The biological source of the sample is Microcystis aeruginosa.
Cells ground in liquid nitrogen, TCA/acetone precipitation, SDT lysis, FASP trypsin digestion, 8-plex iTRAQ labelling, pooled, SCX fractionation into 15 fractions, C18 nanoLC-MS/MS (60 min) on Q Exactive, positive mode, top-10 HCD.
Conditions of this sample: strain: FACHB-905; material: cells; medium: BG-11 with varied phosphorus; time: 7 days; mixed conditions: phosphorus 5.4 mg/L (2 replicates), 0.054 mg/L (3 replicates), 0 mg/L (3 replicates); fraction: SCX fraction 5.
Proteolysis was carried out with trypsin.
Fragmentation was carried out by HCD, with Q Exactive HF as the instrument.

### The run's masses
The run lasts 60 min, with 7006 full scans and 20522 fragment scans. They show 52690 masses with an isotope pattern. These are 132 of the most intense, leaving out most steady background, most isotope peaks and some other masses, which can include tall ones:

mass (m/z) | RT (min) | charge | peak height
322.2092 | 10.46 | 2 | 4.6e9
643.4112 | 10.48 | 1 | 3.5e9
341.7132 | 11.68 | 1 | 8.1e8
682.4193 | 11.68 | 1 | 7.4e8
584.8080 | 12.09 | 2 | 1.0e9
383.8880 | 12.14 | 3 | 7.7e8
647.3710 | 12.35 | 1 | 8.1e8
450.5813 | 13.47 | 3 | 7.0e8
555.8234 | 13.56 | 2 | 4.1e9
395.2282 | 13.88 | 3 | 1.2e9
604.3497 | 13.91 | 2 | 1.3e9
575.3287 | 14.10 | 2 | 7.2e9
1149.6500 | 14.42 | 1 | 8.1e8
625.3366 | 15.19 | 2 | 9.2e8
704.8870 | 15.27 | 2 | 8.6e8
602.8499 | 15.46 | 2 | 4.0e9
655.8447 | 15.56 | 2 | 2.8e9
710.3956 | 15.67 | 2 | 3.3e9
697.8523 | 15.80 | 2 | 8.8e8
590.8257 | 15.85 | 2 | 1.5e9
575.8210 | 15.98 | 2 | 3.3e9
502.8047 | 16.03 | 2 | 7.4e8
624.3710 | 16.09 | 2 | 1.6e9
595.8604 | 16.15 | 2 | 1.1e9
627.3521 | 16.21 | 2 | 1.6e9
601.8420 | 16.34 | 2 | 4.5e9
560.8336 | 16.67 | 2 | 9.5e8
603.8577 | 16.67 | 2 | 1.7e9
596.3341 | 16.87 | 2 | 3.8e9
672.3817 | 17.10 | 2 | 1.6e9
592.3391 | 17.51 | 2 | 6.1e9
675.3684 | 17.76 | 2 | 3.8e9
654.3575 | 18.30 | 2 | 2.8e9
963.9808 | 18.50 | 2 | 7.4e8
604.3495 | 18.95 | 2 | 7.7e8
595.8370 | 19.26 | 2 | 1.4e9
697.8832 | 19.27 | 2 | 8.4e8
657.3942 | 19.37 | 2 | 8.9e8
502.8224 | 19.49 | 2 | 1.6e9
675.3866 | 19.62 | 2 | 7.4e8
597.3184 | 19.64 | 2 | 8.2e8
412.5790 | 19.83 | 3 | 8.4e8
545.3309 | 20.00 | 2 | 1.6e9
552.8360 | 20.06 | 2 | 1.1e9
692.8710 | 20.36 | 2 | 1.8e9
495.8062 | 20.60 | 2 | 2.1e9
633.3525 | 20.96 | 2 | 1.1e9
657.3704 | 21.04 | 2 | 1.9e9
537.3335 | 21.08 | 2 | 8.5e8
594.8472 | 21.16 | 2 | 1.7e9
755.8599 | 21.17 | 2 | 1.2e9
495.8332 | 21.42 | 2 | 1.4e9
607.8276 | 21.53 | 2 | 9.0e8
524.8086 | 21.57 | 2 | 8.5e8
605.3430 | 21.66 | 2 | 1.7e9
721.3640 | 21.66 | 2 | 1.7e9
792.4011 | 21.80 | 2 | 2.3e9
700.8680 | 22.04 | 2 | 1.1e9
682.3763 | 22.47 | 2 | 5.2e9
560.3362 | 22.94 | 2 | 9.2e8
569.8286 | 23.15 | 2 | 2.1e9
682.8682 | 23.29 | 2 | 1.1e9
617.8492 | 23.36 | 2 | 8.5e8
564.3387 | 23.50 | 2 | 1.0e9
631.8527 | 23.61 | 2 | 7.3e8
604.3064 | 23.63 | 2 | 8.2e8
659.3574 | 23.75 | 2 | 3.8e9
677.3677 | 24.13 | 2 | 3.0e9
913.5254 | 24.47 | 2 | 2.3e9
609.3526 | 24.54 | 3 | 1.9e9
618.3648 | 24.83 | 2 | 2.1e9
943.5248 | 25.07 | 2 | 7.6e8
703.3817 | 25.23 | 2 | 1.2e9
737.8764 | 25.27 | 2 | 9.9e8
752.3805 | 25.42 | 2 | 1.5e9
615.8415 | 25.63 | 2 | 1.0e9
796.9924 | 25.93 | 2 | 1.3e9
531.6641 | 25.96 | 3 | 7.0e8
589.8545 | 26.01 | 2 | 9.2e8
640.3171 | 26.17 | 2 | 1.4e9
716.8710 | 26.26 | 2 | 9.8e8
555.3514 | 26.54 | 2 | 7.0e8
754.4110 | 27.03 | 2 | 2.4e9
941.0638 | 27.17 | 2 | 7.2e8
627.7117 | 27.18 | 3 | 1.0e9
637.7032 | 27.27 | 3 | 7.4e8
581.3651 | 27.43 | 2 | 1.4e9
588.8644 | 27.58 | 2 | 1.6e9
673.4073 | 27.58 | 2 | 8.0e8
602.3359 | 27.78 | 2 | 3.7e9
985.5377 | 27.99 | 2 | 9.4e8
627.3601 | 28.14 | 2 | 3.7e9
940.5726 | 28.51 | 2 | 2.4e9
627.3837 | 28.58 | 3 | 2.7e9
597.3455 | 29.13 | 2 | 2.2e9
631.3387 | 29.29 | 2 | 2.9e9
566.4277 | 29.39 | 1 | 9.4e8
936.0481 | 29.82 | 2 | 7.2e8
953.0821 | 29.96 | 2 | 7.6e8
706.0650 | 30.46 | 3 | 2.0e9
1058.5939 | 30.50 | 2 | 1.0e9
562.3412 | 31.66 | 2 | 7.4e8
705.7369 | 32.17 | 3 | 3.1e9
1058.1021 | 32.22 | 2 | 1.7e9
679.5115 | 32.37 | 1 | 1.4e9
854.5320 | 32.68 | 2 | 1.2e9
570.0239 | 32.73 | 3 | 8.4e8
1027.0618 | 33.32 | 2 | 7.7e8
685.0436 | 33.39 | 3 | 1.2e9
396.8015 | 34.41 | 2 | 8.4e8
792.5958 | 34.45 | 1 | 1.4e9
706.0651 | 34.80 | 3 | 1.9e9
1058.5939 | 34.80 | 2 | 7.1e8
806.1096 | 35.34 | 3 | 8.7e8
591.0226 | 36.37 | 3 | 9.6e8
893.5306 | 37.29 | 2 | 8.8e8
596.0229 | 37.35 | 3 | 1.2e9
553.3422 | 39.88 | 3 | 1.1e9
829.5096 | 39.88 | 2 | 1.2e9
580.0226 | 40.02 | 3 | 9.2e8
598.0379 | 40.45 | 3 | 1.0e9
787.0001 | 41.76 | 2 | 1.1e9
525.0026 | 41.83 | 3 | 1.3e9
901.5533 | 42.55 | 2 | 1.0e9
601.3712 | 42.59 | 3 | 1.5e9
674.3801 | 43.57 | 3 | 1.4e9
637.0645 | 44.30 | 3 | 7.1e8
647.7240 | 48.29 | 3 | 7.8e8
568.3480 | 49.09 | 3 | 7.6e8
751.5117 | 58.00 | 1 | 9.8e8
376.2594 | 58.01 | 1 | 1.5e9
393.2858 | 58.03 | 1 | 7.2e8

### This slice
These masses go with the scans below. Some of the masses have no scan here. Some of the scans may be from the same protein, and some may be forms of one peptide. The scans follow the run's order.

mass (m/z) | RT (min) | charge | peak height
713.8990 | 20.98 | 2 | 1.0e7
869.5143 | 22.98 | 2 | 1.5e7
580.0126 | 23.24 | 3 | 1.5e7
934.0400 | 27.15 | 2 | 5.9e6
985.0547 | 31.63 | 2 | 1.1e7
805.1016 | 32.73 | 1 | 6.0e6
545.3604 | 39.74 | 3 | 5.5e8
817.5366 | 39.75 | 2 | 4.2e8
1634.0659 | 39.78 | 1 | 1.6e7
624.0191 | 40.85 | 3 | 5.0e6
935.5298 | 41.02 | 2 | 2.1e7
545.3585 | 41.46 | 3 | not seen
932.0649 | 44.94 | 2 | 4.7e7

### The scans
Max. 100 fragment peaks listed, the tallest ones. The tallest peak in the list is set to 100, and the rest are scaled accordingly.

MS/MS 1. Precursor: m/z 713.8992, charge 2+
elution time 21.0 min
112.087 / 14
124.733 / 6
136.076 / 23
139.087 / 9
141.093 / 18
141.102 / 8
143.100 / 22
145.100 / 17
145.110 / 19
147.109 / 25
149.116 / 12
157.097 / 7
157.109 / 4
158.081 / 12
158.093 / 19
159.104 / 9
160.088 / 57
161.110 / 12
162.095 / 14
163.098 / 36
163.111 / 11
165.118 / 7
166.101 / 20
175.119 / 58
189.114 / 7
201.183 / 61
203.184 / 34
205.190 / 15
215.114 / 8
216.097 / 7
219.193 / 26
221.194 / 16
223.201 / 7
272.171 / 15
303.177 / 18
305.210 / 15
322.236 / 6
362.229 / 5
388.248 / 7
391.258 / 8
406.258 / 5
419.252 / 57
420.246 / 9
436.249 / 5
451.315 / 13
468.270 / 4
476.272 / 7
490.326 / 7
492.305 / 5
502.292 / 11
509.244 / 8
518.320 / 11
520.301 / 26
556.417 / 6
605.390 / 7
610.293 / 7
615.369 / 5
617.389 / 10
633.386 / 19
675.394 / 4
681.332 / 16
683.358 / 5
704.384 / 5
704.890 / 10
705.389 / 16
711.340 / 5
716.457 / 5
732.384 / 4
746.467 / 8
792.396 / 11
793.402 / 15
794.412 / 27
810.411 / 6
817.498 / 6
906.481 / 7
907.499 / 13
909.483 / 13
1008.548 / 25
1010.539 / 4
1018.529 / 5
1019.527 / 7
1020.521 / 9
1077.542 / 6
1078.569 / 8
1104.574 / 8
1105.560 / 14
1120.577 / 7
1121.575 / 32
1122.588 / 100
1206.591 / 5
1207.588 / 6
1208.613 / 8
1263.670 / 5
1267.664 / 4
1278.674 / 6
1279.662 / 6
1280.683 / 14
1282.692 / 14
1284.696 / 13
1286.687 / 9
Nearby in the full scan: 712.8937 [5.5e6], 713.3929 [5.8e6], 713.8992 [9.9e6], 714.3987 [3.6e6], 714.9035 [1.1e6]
Assignments:
175.119	y1
711.340	y6
810.411	y7
909.483	y8
1008.548	y9
419.252	b1
518.320	b2
617.389	b3
716.457	b4
157.109	y1-H2O
158.093	y1-NH3
792.396	y7-H2O
391.258	a1
490.326	a2
704.890	precursor-H2O++
705.389	precursor-NH3++
112.087	imm(R-NH3)
136.076	imm(Y)
305.210	whole tag
Assignment: (itraq8)-NVVVYATSNR, near certain, 99%

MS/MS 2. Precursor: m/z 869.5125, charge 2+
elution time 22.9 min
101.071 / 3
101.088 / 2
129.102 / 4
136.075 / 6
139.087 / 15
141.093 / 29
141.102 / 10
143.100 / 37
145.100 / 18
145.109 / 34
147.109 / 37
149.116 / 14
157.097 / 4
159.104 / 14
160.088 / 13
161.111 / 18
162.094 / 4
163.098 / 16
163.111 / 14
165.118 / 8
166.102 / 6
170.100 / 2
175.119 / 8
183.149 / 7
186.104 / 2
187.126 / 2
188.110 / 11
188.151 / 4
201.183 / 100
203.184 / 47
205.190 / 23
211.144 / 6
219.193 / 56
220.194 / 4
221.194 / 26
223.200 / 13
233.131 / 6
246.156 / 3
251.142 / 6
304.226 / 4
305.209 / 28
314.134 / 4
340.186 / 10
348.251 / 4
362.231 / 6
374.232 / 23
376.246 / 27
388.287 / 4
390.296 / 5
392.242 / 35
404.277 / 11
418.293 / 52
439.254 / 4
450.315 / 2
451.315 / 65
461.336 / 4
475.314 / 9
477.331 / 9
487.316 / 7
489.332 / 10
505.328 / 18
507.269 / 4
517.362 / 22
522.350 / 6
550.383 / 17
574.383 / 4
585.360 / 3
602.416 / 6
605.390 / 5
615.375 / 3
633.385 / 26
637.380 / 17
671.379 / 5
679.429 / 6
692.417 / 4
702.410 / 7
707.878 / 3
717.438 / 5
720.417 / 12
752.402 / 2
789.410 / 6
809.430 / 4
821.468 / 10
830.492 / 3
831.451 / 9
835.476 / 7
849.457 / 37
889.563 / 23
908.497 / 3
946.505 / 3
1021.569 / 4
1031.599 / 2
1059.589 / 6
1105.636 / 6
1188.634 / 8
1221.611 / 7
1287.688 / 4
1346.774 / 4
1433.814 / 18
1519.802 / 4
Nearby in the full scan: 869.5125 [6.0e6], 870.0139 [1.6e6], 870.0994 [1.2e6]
Assignments:
451.315	y1
835.476	y5
1021.569	y7
376.246	b1
489.332	b2
602.416	b3
717.438	b4
1287.688	b10
720.417	y4-H2O
348.251	a1
461.336	a2
305.209	whole tag
Assignment: (itraq8)-AILDSVPEASK(itraq8), very likely, 85%

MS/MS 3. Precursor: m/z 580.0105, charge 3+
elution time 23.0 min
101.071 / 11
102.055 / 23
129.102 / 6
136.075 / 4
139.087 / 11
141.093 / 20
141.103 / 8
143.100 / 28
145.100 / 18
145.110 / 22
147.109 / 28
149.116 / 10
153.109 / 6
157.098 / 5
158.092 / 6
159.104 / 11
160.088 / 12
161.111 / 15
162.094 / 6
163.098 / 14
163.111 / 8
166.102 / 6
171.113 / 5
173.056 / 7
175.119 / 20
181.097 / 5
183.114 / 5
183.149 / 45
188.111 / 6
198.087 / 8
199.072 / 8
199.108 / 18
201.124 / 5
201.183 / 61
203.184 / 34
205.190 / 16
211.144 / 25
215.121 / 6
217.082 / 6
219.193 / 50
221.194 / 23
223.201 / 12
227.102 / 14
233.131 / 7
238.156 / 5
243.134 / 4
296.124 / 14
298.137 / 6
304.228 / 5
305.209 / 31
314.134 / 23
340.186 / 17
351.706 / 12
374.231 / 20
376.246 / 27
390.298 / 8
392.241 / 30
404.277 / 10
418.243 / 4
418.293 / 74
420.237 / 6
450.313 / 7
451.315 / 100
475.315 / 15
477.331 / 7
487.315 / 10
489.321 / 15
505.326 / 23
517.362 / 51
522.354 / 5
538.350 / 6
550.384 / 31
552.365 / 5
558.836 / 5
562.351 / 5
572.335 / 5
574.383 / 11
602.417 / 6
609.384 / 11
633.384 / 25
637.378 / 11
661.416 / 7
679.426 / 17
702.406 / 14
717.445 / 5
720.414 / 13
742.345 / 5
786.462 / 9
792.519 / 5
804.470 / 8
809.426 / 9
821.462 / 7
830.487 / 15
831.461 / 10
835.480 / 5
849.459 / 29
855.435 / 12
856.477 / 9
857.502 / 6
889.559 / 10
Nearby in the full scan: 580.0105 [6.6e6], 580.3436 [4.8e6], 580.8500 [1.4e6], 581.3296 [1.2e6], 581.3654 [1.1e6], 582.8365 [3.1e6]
The same neutral mass as scan 2, in a different charge state and at about the same time. Shared peaks include that scan's b1, b3, b4, y1 and y5.
Assignments:
451.315	y1
538.350	y2
609.384	y3
835.480	y5
418.243	y5++
376.246	b1
602.417	b3
717.445	b4
804.470	b5
720.414	y4-H2O
786.462	b5-H2O
102.055	imm(E)
305.209	whole tag
Assignment: (itraq8)-AILDSVPEASK(itraq8), very likely, 90%

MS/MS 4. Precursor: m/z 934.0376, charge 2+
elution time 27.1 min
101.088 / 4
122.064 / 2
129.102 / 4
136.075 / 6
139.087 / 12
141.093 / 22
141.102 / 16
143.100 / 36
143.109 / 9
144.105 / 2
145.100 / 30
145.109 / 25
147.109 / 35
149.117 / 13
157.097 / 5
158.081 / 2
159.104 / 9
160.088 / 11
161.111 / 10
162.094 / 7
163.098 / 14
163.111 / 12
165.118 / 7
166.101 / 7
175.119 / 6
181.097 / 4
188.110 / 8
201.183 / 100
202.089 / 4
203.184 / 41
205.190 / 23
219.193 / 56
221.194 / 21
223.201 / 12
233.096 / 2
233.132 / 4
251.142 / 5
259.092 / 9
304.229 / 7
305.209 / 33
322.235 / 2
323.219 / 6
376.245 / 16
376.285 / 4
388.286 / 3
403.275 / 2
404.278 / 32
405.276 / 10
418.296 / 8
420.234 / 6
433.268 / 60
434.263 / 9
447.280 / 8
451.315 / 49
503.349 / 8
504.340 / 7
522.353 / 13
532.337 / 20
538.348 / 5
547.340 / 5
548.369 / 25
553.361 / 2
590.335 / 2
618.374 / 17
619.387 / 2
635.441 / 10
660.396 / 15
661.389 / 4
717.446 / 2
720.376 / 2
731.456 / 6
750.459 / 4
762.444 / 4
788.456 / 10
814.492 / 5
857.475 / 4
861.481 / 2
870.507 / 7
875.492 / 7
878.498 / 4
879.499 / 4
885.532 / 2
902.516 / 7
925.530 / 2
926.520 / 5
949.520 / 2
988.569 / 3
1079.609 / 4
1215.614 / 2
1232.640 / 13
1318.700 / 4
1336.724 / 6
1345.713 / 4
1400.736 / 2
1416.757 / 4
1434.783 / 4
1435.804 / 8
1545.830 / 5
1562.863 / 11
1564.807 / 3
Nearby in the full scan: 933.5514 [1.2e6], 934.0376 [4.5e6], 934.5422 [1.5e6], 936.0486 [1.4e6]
Assignments:
451.315	y1
522.353	y2
635.441	y3
750.459	y4
879.499	y5
1079.609	y7
1434.783	y10
433.268	b1
532.337	b2
660.396	b3
788.456	b4
875.492	b5
988.569	b6
1232.640	b8
1345.713	b9
1416.757	b10
1318.700	y9-NH3
857.475	b5-H2O
1215.614	b8-NH3
405.276	a1
504.340	a2
925.530	precursor-NH3++
305.209	whole tag
Assignment: (itraq8)-QVQQSIEDIAK(itraq8), near certain, 99%

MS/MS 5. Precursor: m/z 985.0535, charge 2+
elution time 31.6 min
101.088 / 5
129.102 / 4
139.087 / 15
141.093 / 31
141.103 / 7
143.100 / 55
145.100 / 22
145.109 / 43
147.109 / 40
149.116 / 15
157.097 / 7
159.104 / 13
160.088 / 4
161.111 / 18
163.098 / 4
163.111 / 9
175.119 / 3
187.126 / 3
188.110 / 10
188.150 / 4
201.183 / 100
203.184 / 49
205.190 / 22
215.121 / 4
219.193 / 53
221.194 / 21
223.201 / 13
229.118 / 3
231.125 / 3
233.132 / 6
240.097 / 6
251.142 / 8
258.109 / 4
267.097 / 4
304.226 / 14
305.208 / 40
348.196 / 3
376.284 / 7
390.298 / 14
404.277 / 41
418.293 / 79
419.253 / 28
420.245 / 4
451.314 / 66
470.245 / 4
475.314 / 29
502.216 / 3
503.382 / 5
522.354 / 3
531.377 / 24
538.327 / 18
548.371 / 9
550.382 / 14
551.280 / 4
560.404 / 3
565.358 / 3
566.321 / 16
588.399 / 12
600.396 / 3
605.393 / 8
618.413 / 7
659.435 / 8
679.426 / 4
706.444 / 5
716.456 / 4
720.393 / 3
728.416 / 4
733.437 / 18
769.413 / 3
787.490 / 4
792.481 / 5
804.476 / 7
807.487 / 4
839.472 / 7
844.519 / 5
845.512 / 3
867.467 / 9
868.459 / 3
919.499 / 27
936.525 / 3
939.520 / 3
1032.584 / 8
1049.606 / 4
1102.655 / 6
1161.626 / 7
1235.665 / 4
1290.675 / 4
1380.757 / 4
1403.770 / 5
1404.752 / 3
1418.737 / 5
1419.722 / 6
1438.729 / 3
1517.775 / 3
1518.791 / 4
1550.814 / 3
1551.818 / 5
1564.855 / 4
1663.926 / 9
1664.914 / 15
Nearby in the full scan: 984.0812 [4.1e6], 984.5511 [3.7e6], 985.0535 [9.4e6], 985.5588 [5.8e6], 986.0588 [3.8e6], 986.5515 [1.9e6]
Assignments:
451.314	y1
550.382	y2
679.426	y3
807.487	y4
936.525	y5
1049.606	y6
1235.665	y8
1550.814	y11
418.293	b1
531.377	b2
618.413	b3
733.437	b4
804.476	b5
919.499	b6
1032.584	b7
1161.626	b8
1418.737	b10
1517.775	b11
1419.722	y10-H2O
600.396	b3-H2O
390.298	a1
503.382	a2
305.208	whole tag
1518.791	b11 isotope
1551.818	y11 isotope
Assignment: (itraq8)-LLSDADLEQEVK(itraq8) selected as M+1, near certain, 99%

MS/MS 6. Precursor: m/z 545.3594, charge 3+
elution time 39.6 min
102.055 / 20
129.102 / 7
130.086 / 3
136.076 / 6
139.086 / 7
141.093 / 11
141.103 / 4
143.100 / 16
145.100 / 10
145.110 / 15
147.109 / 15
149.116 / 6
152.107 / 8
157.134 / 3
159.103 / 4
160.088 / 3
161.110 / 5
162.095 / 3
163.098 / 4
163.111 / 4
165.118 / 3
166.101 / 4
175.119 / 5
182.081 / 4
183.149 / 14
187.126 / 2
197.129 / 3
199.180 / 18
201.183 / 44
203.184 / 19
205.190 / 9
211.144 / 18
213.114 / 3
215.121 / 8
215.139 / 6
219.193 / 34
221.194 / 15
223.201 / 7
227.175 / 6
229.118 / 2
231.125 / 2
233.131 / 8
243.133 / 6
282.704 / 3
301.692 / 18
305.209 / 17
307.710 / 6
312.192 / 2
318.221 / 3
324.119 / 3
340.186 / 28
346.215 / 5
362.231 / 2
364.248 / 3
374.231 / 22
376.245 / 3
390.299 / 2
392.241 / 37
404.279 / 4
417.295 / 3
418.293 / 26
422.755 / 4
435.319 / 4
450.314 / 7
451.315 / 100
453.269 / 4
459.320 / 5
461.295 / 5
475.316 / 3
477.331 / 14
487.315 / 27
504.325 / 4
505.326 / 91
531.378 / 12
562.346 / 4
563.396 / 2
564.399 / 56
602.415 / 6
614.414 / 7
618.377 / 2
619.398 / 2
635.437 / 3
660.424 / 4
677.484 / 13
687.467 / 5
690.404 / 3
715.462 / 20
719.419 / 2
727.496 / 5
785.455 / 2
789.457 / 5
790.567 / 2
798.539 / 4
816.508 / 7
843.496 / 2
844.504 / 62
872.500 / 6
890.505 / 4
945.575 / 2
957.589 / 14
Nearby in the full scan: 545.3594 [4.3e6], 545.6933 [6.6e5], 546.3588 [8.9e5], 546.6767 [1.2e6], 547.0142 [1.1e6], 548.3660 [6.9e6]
Assignments:
451.315	y1
564.399	y2
282.704	y2++
677.484	y3
790.567	y4
392.241	b1
505.326	b2
715.462	b4
844.504	b5
957.589	b6
487.315	b2-H2O
364.248	a1
477.331	a2
687.467	a4
816.508	a5
183.149	int(IP-CO)
199.180	int(IL-CO)
211.144	int(IP)
215.139	int(LE-CO)
227.175	int(IL)
243.133	int(LE)
340.186	int(PLE)
453.269	int(IPLE)
102.055	imm(E)
305.209	whole tag
Assignment: (itraq8)-SIPLEILIK(itraq8), near certain, 99%

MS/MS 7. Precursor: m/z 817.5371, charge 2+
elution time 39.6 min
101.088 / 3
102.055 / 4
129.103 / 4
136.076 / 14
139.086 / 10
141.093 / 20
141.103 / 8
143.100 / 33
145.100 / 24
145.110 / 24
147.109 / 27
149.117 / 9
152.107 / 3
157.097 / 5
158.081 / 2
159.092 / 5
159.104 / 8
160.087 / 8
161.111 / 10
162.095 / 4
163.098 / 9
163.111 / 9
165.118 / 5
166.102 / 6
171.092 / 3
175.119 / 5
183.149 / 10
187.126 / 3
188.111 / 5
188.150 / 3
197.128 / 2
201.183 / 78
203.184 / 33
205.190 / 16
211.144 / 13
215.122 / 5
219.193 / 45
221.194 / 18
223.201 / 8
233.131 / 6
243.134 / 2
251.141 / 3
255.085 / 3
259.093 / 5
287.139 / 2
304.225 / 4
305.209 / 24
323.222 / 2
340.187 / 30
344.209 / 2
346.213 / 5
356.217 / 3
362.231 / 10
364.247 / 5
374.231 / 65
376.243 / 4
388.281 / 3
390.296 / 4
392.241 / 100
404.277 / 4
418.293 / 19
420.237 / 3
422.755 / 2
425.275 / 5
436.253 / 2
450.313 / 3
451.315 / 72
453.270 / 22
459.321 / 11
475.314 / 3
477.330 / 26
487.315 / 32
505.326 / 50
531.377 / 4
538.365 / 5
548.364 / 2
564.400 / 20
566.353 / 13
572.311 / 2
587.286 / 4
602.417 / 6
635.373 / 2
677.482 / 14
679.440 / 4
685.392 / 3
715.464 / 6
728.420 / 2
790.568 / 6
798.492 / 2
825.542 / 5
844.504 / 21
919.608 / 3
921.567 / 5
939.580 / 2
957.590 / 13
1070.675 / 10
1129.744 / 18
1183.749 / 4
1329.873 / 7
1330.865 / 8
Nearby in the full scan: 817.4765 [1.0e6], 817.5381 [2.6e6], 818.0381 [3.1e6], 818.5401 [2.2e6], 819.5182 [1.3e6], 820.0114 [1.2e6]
The same neutral mass as scan 6, at another charge and at about the same time. Recurring here: scan 6's b2, b4, b5, b6, y1, y2, y3 and y4.
Assignments:
451.315	y1
564.400	y2
677.482	y3
790.568	y4
919.608	y5
1129.744	y7
392.241	b1
505.326	b2
715.464	b4
844.504	b5
957.590	b6
1070.675	b7
1183.749	b8
487.315	b2-H2O
939.580	b6-H2O
364.247	a1
477.330	a2
340.187	int(PLE)
356.217	int(LEI)
453.270	int(IPLE)
566.353	int(PLEIL)
679.440	int(PLEILI)
102.055	imm(E)
305.209	whole tag
Assignment: (itraq8)-SIPLEILIK(itraq8), near certain, 99%

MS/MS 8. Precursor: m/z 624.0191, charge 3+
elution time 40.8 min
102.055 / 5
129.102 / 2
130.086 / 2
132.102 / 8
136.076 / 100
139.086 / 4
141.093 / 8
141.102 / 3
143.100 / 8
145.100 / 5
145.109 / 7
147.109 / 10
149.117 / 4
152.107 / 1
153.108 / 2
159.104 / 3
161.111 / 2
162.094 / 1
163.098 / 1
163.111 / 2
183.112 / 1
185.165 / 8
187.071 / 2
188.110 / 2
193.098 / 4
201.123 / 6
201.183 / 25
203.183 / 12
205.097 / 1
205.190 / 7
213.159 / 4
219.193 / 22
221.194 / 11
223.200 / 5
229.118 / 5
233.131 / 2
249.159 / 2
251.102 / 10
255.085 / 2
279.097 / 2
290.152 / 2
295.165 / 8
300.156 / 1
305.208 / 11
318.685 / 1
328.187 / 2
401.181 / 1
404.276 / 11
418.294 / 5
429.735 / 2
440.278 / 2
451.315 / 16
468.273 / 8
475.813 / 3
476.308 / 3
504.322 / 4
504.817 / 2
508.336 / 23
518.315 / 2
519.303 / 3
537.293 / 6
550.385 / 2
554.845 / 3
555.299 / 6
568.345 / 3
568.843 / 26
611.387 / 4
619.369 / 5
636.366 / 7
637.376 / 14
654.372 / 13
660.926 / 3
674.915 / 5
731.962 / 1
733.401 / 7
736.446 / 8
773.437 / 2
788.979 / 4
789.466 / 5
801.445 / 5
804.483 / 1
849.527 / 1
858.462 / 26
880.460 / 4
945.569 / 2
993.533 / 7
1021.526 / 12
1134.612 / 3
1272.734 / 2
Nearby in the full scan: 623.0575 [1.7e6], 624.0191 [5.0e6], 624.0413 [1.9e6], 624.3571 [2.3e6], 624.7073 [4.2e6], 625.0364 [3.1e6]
Assignments:
451.315	y1
508.336	y2
637.376	y3
736.446	y4
849.527	y5
468.273	b1
555.299	b2
654.372	b3
801.445	b4
858.462	b5
1021.526	b6
1134.612	b7
619.369	y3-H2O
537.293	b2-H2O
636.366	b3-H2O
440.278	a1
993.533	a6
185.165	int(LV-CO)
187.071	int(Q(deam)G)
201.123	int(VQ(deam)-CO)
205.097	int(FG)
213.159	int(LV)
229.118	int(VQ(deam))
136.076	imm(Y)
305.208	whole tag
Assignment: (itraq8)-YSVFGYLVQ(deam)GK(itraq8), near certain, 99%

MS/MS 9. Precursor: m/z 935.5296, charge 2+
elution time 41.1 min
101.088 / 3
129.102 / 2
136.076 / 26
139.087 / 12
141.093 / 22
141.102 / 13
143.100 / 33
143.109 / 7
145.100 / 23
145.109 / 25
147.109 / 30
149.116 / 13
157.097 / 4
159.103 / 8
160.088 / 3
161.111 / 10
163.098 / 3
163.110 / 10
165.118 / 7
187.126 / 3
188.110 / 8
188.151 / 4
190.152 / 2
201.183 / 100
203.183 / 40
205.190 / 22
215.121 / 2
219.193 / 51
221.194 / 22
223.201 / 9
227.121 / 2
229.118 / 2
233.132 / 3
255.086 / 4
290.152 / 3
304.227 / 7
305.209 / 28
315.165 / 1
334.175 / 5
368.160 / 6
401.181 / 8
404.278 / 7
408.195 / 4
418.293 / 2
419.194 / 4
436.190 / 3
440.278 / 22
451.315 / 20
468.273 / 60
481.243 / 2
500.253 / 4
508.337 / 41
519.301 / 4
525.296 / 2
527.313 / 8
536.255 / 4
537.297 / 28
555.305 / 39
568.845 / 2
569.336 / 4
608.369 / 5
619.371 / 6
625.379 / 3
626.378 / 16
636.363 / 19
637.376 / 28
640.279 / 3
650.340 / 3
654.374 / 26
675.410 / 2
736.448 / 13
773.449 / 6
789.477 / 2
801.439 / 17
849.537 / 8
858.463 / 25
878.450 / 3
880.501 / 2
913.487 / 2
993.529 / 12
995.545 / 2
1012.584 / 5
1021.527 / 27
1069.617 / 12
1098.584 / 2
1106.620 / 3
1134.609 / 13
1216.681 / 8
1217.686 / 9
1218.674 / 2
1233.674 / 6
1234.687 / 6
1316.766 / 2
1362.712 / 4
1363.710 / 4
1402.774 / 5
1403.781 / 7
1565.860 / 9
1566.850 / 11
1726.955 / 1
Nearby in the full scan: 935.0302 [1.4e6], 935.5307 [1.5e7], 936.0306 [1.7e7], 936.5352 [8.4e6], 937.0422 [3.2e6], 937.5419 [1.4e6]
Same neutral mass as scan 8, in a different charge state and at about the same time. The peaks in common include that scan's b5, b6, b7, y1, y2, y3, y4 and y5.
Assignments:
451.315	y1
508.337	y2
637.376	y3
736.448	y4
849.537	y5
1012.584	y6
1069.617	y7
1216.681	y8
1402.774	y10
468.273	b1
555.305	b2
654.374	b3
801.439	b4
858.463	b5
1021.527	b6
1134.609	b7
1233.674	b8
1362.712	b9
619.371	y3-H2O
537.297	b2-H2O
636.363	b3-H2O
440.278	a1
527.313	a2
626.378	a3
773.449	a4
993.529	a6
1106.620	a7
229.118	int(VQ(deam))
334.175	int(SVF)
368.160	int(FGY)
481.243	int(FGYL)
136.076	imm(Y)
305.209	whole tag
1217.686	y8 isotope
1234.687	b8 isotope
1363.710	b9 isotope
1403.781	y10 isotope
Assignment: (itraq8)-YSVFGYLVQ(deam)GK(itraq8), near certain, 99%

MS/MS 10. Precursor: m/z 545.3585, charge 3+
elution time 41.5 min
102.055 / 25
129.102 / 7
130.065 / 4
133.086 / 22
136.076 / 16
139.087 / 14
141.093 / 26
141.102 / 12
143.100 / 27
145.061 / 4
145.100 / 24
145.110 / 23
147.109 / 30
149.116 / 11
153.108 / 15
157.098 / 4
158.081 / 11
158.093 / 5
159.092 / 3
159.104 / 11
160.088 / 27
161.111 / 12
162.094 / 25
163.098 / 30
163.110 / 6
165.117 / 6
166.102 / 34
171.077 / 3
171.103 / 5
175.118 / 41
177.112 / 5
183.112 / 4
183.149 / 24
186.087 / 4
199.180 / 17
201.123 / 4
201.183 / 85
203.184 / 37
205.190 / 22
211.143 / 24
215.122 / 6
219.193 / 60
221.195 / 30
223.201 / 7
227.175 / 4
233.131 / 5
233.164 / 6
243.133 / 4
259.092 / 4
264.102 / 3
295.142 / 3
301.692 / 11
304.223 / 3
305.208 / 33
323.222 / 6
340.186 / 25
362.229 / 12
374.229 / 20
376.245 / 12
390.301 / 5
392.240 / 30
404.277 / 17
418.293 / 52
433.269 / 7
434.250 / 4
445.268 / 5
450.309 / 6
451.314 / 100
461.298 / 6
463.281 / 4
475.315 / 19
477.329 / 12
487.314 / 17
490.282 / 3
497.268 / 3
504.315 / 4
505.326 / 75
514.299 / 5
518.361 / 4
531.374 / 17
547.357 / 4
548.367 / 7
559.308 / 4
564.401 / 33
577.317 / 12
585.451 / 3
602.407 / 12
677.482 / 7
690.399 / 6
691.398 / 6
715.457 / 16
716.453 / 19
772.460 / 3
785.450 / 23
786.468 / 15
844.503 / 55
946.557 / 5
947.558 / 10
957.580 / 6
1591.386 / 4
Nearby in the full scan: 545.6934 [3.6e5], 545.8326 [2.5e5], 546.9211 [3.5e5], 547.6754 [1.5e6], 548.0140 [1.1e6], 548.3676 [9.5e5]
The same precursor as scan 6, but 2 min later. Shared peaks include scan 6's b1, b2, b4, b5, b6, y1, y2 and y3.
Assignments:
451.314	y1
564.401	y2
677.482	y3
392.240	b1
505.326	b2
715.457	b4
844.503	b5
957.580	b6
487.314	b2-H2O
477.329	a2
340.186	int(PLE)
102.055	imm(E)
305.208	whole tag
Assignment: (itraq8)-SIPLEILIK(itraq8), near certain, 99%

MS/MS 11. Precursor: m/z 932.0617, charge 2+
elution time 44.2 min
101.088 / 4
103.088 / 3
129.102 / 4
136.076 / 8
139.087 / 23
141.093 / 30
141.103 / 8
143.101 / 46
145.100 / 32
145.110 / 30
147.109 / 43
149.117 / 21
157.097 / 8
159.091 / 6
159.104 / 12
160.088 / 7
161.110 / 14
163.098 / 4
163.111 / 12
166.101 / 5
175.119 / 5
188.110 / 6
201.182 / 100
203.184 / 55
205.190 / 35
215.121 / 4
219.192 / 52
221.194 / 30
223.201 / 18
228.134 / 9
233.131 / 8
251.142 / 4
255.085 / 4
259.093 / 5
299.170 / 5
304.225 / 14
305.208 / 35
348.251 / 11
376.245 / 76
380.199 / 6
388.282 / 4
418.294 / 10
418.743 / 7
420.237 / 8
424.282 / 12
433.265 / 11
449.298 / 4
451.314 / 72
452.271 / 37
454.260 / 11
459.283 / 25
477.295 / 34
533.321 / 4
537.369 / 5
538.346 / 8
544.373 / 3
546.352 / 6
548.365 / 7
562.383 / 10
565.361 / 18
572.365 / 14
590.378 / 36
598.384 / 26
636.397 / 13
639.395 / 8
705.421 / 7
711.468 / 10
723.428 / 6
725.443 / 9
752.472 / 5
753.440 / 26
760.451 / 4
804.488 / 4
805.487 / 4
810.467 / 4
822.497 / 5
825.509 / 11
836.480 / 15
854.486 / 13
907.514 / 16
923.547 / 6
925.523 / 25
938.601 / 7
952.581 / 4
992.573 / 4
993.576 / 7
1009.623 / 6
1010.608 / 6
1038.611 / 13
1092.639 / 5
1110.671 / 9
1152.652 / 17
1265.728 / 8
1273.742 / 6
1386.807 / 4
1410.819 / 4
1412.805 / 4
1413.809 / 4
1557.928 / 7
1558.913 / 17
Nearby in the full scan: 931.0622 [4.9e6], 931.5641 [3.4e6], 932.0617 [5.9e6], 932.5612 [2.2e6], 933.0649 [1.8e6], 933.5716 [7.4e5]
Assignments:
451.314	y1
598.384	y2
711.468	y3
825.509	y4
938.601	y5
1009.623	y6
1110.671	y7
1273.742	y8
1386.807	y9
376.245	b1
477.295	b2
590.378	b3
753.440	b4
854.486	b5
925.523	b6
1038.611	b7
1152.652	b8
1265.728	b9
1412.805	b10
459.283	b2-H2O
572.365	b3-H2O
836.480	b5-H2O
907.514	b6-H2O
348.251	a1
449.298	a2
562.383	a3
725.443	a4
1010.608	a7
923.547	precursor-NH3++
299.170	int(ALN)
136.076	imm(Y)
305.208	whole tag
1413.809	b10 isotope
Assignment: (itraq8)-ATLYTALNLFK(itraq8), near certain, 99%

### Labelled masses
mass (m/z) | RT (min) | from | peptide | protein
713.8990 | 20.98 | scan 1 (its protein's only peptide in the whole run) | (itraq8)-NVVVYATSNR | AAA+ ATPase domain-containing protein (B0JLZ2) (rests on one peptide)
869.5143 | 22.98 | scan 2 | (itraq8)-AILDSVPEASK(itraq8) | peptidylprolyl isomerase (B0JTU3)
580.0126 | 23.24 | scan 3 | (itraq8)-AILDSVPEASK(itraq8) | peptidylprolyl isomerase (B0JTU3)
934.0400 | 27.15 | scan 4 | (itraq8)-QVQQSIEDIAK(itraq8) | peptidylprolyl isomerase (B0JTU3)
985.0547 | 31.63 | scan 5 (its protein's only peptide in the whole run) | (itraq8)-LLSDADLEQEVK(itraq8) selected as M+1 | Polysaccharide deacetylase family protein (B0JW05) (rests on one peptide)
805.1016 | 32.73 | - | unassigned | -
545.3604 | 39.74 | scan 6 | (itraq8)-SIPLEILIK(itraq8) | peptidylprolyl isomerase (B0JTU3)
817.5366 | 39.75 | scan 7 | (itraq8)-SIPLEILIK(itraq8) | peptidylprolyl isomerase (B0JTU3)
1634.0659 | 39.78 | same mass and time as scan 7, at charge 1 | (itraq8)-SIPLEILIK(itraq8) | peptidylprolyl isomerase (B0JTU3)
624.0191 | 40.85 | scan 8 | (itraq8)-YSVFGYLVQ(deam)GK(itraq8) | peptidylprolyl isomerase (B0JTU3)
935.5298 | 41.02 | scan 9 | (itraq8)-YSVFGYLVQ(deam)GK(itraq8) | peptidylprolyl isomerase (B0JTU3)
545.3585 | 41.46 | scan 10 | (itraq8)-SIPLEILIK(itraq8) | peptidylprolyl isomerase (B0JTU3)
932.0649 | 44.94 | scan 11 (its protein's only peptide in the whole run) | (itraq8)-ATLYTALNLFK(itraq8) | hoxH (rests on one peptide)

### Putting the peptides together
- Scans 2, 3, 4, 6, 7, 8, 9 and 10: 4 peptides of peptidylprolyl isomerase (MAE_13090, B0JTU3). These scans cover residues 70-80, 107-117, 258-266 and 334-344 of its 372 residues.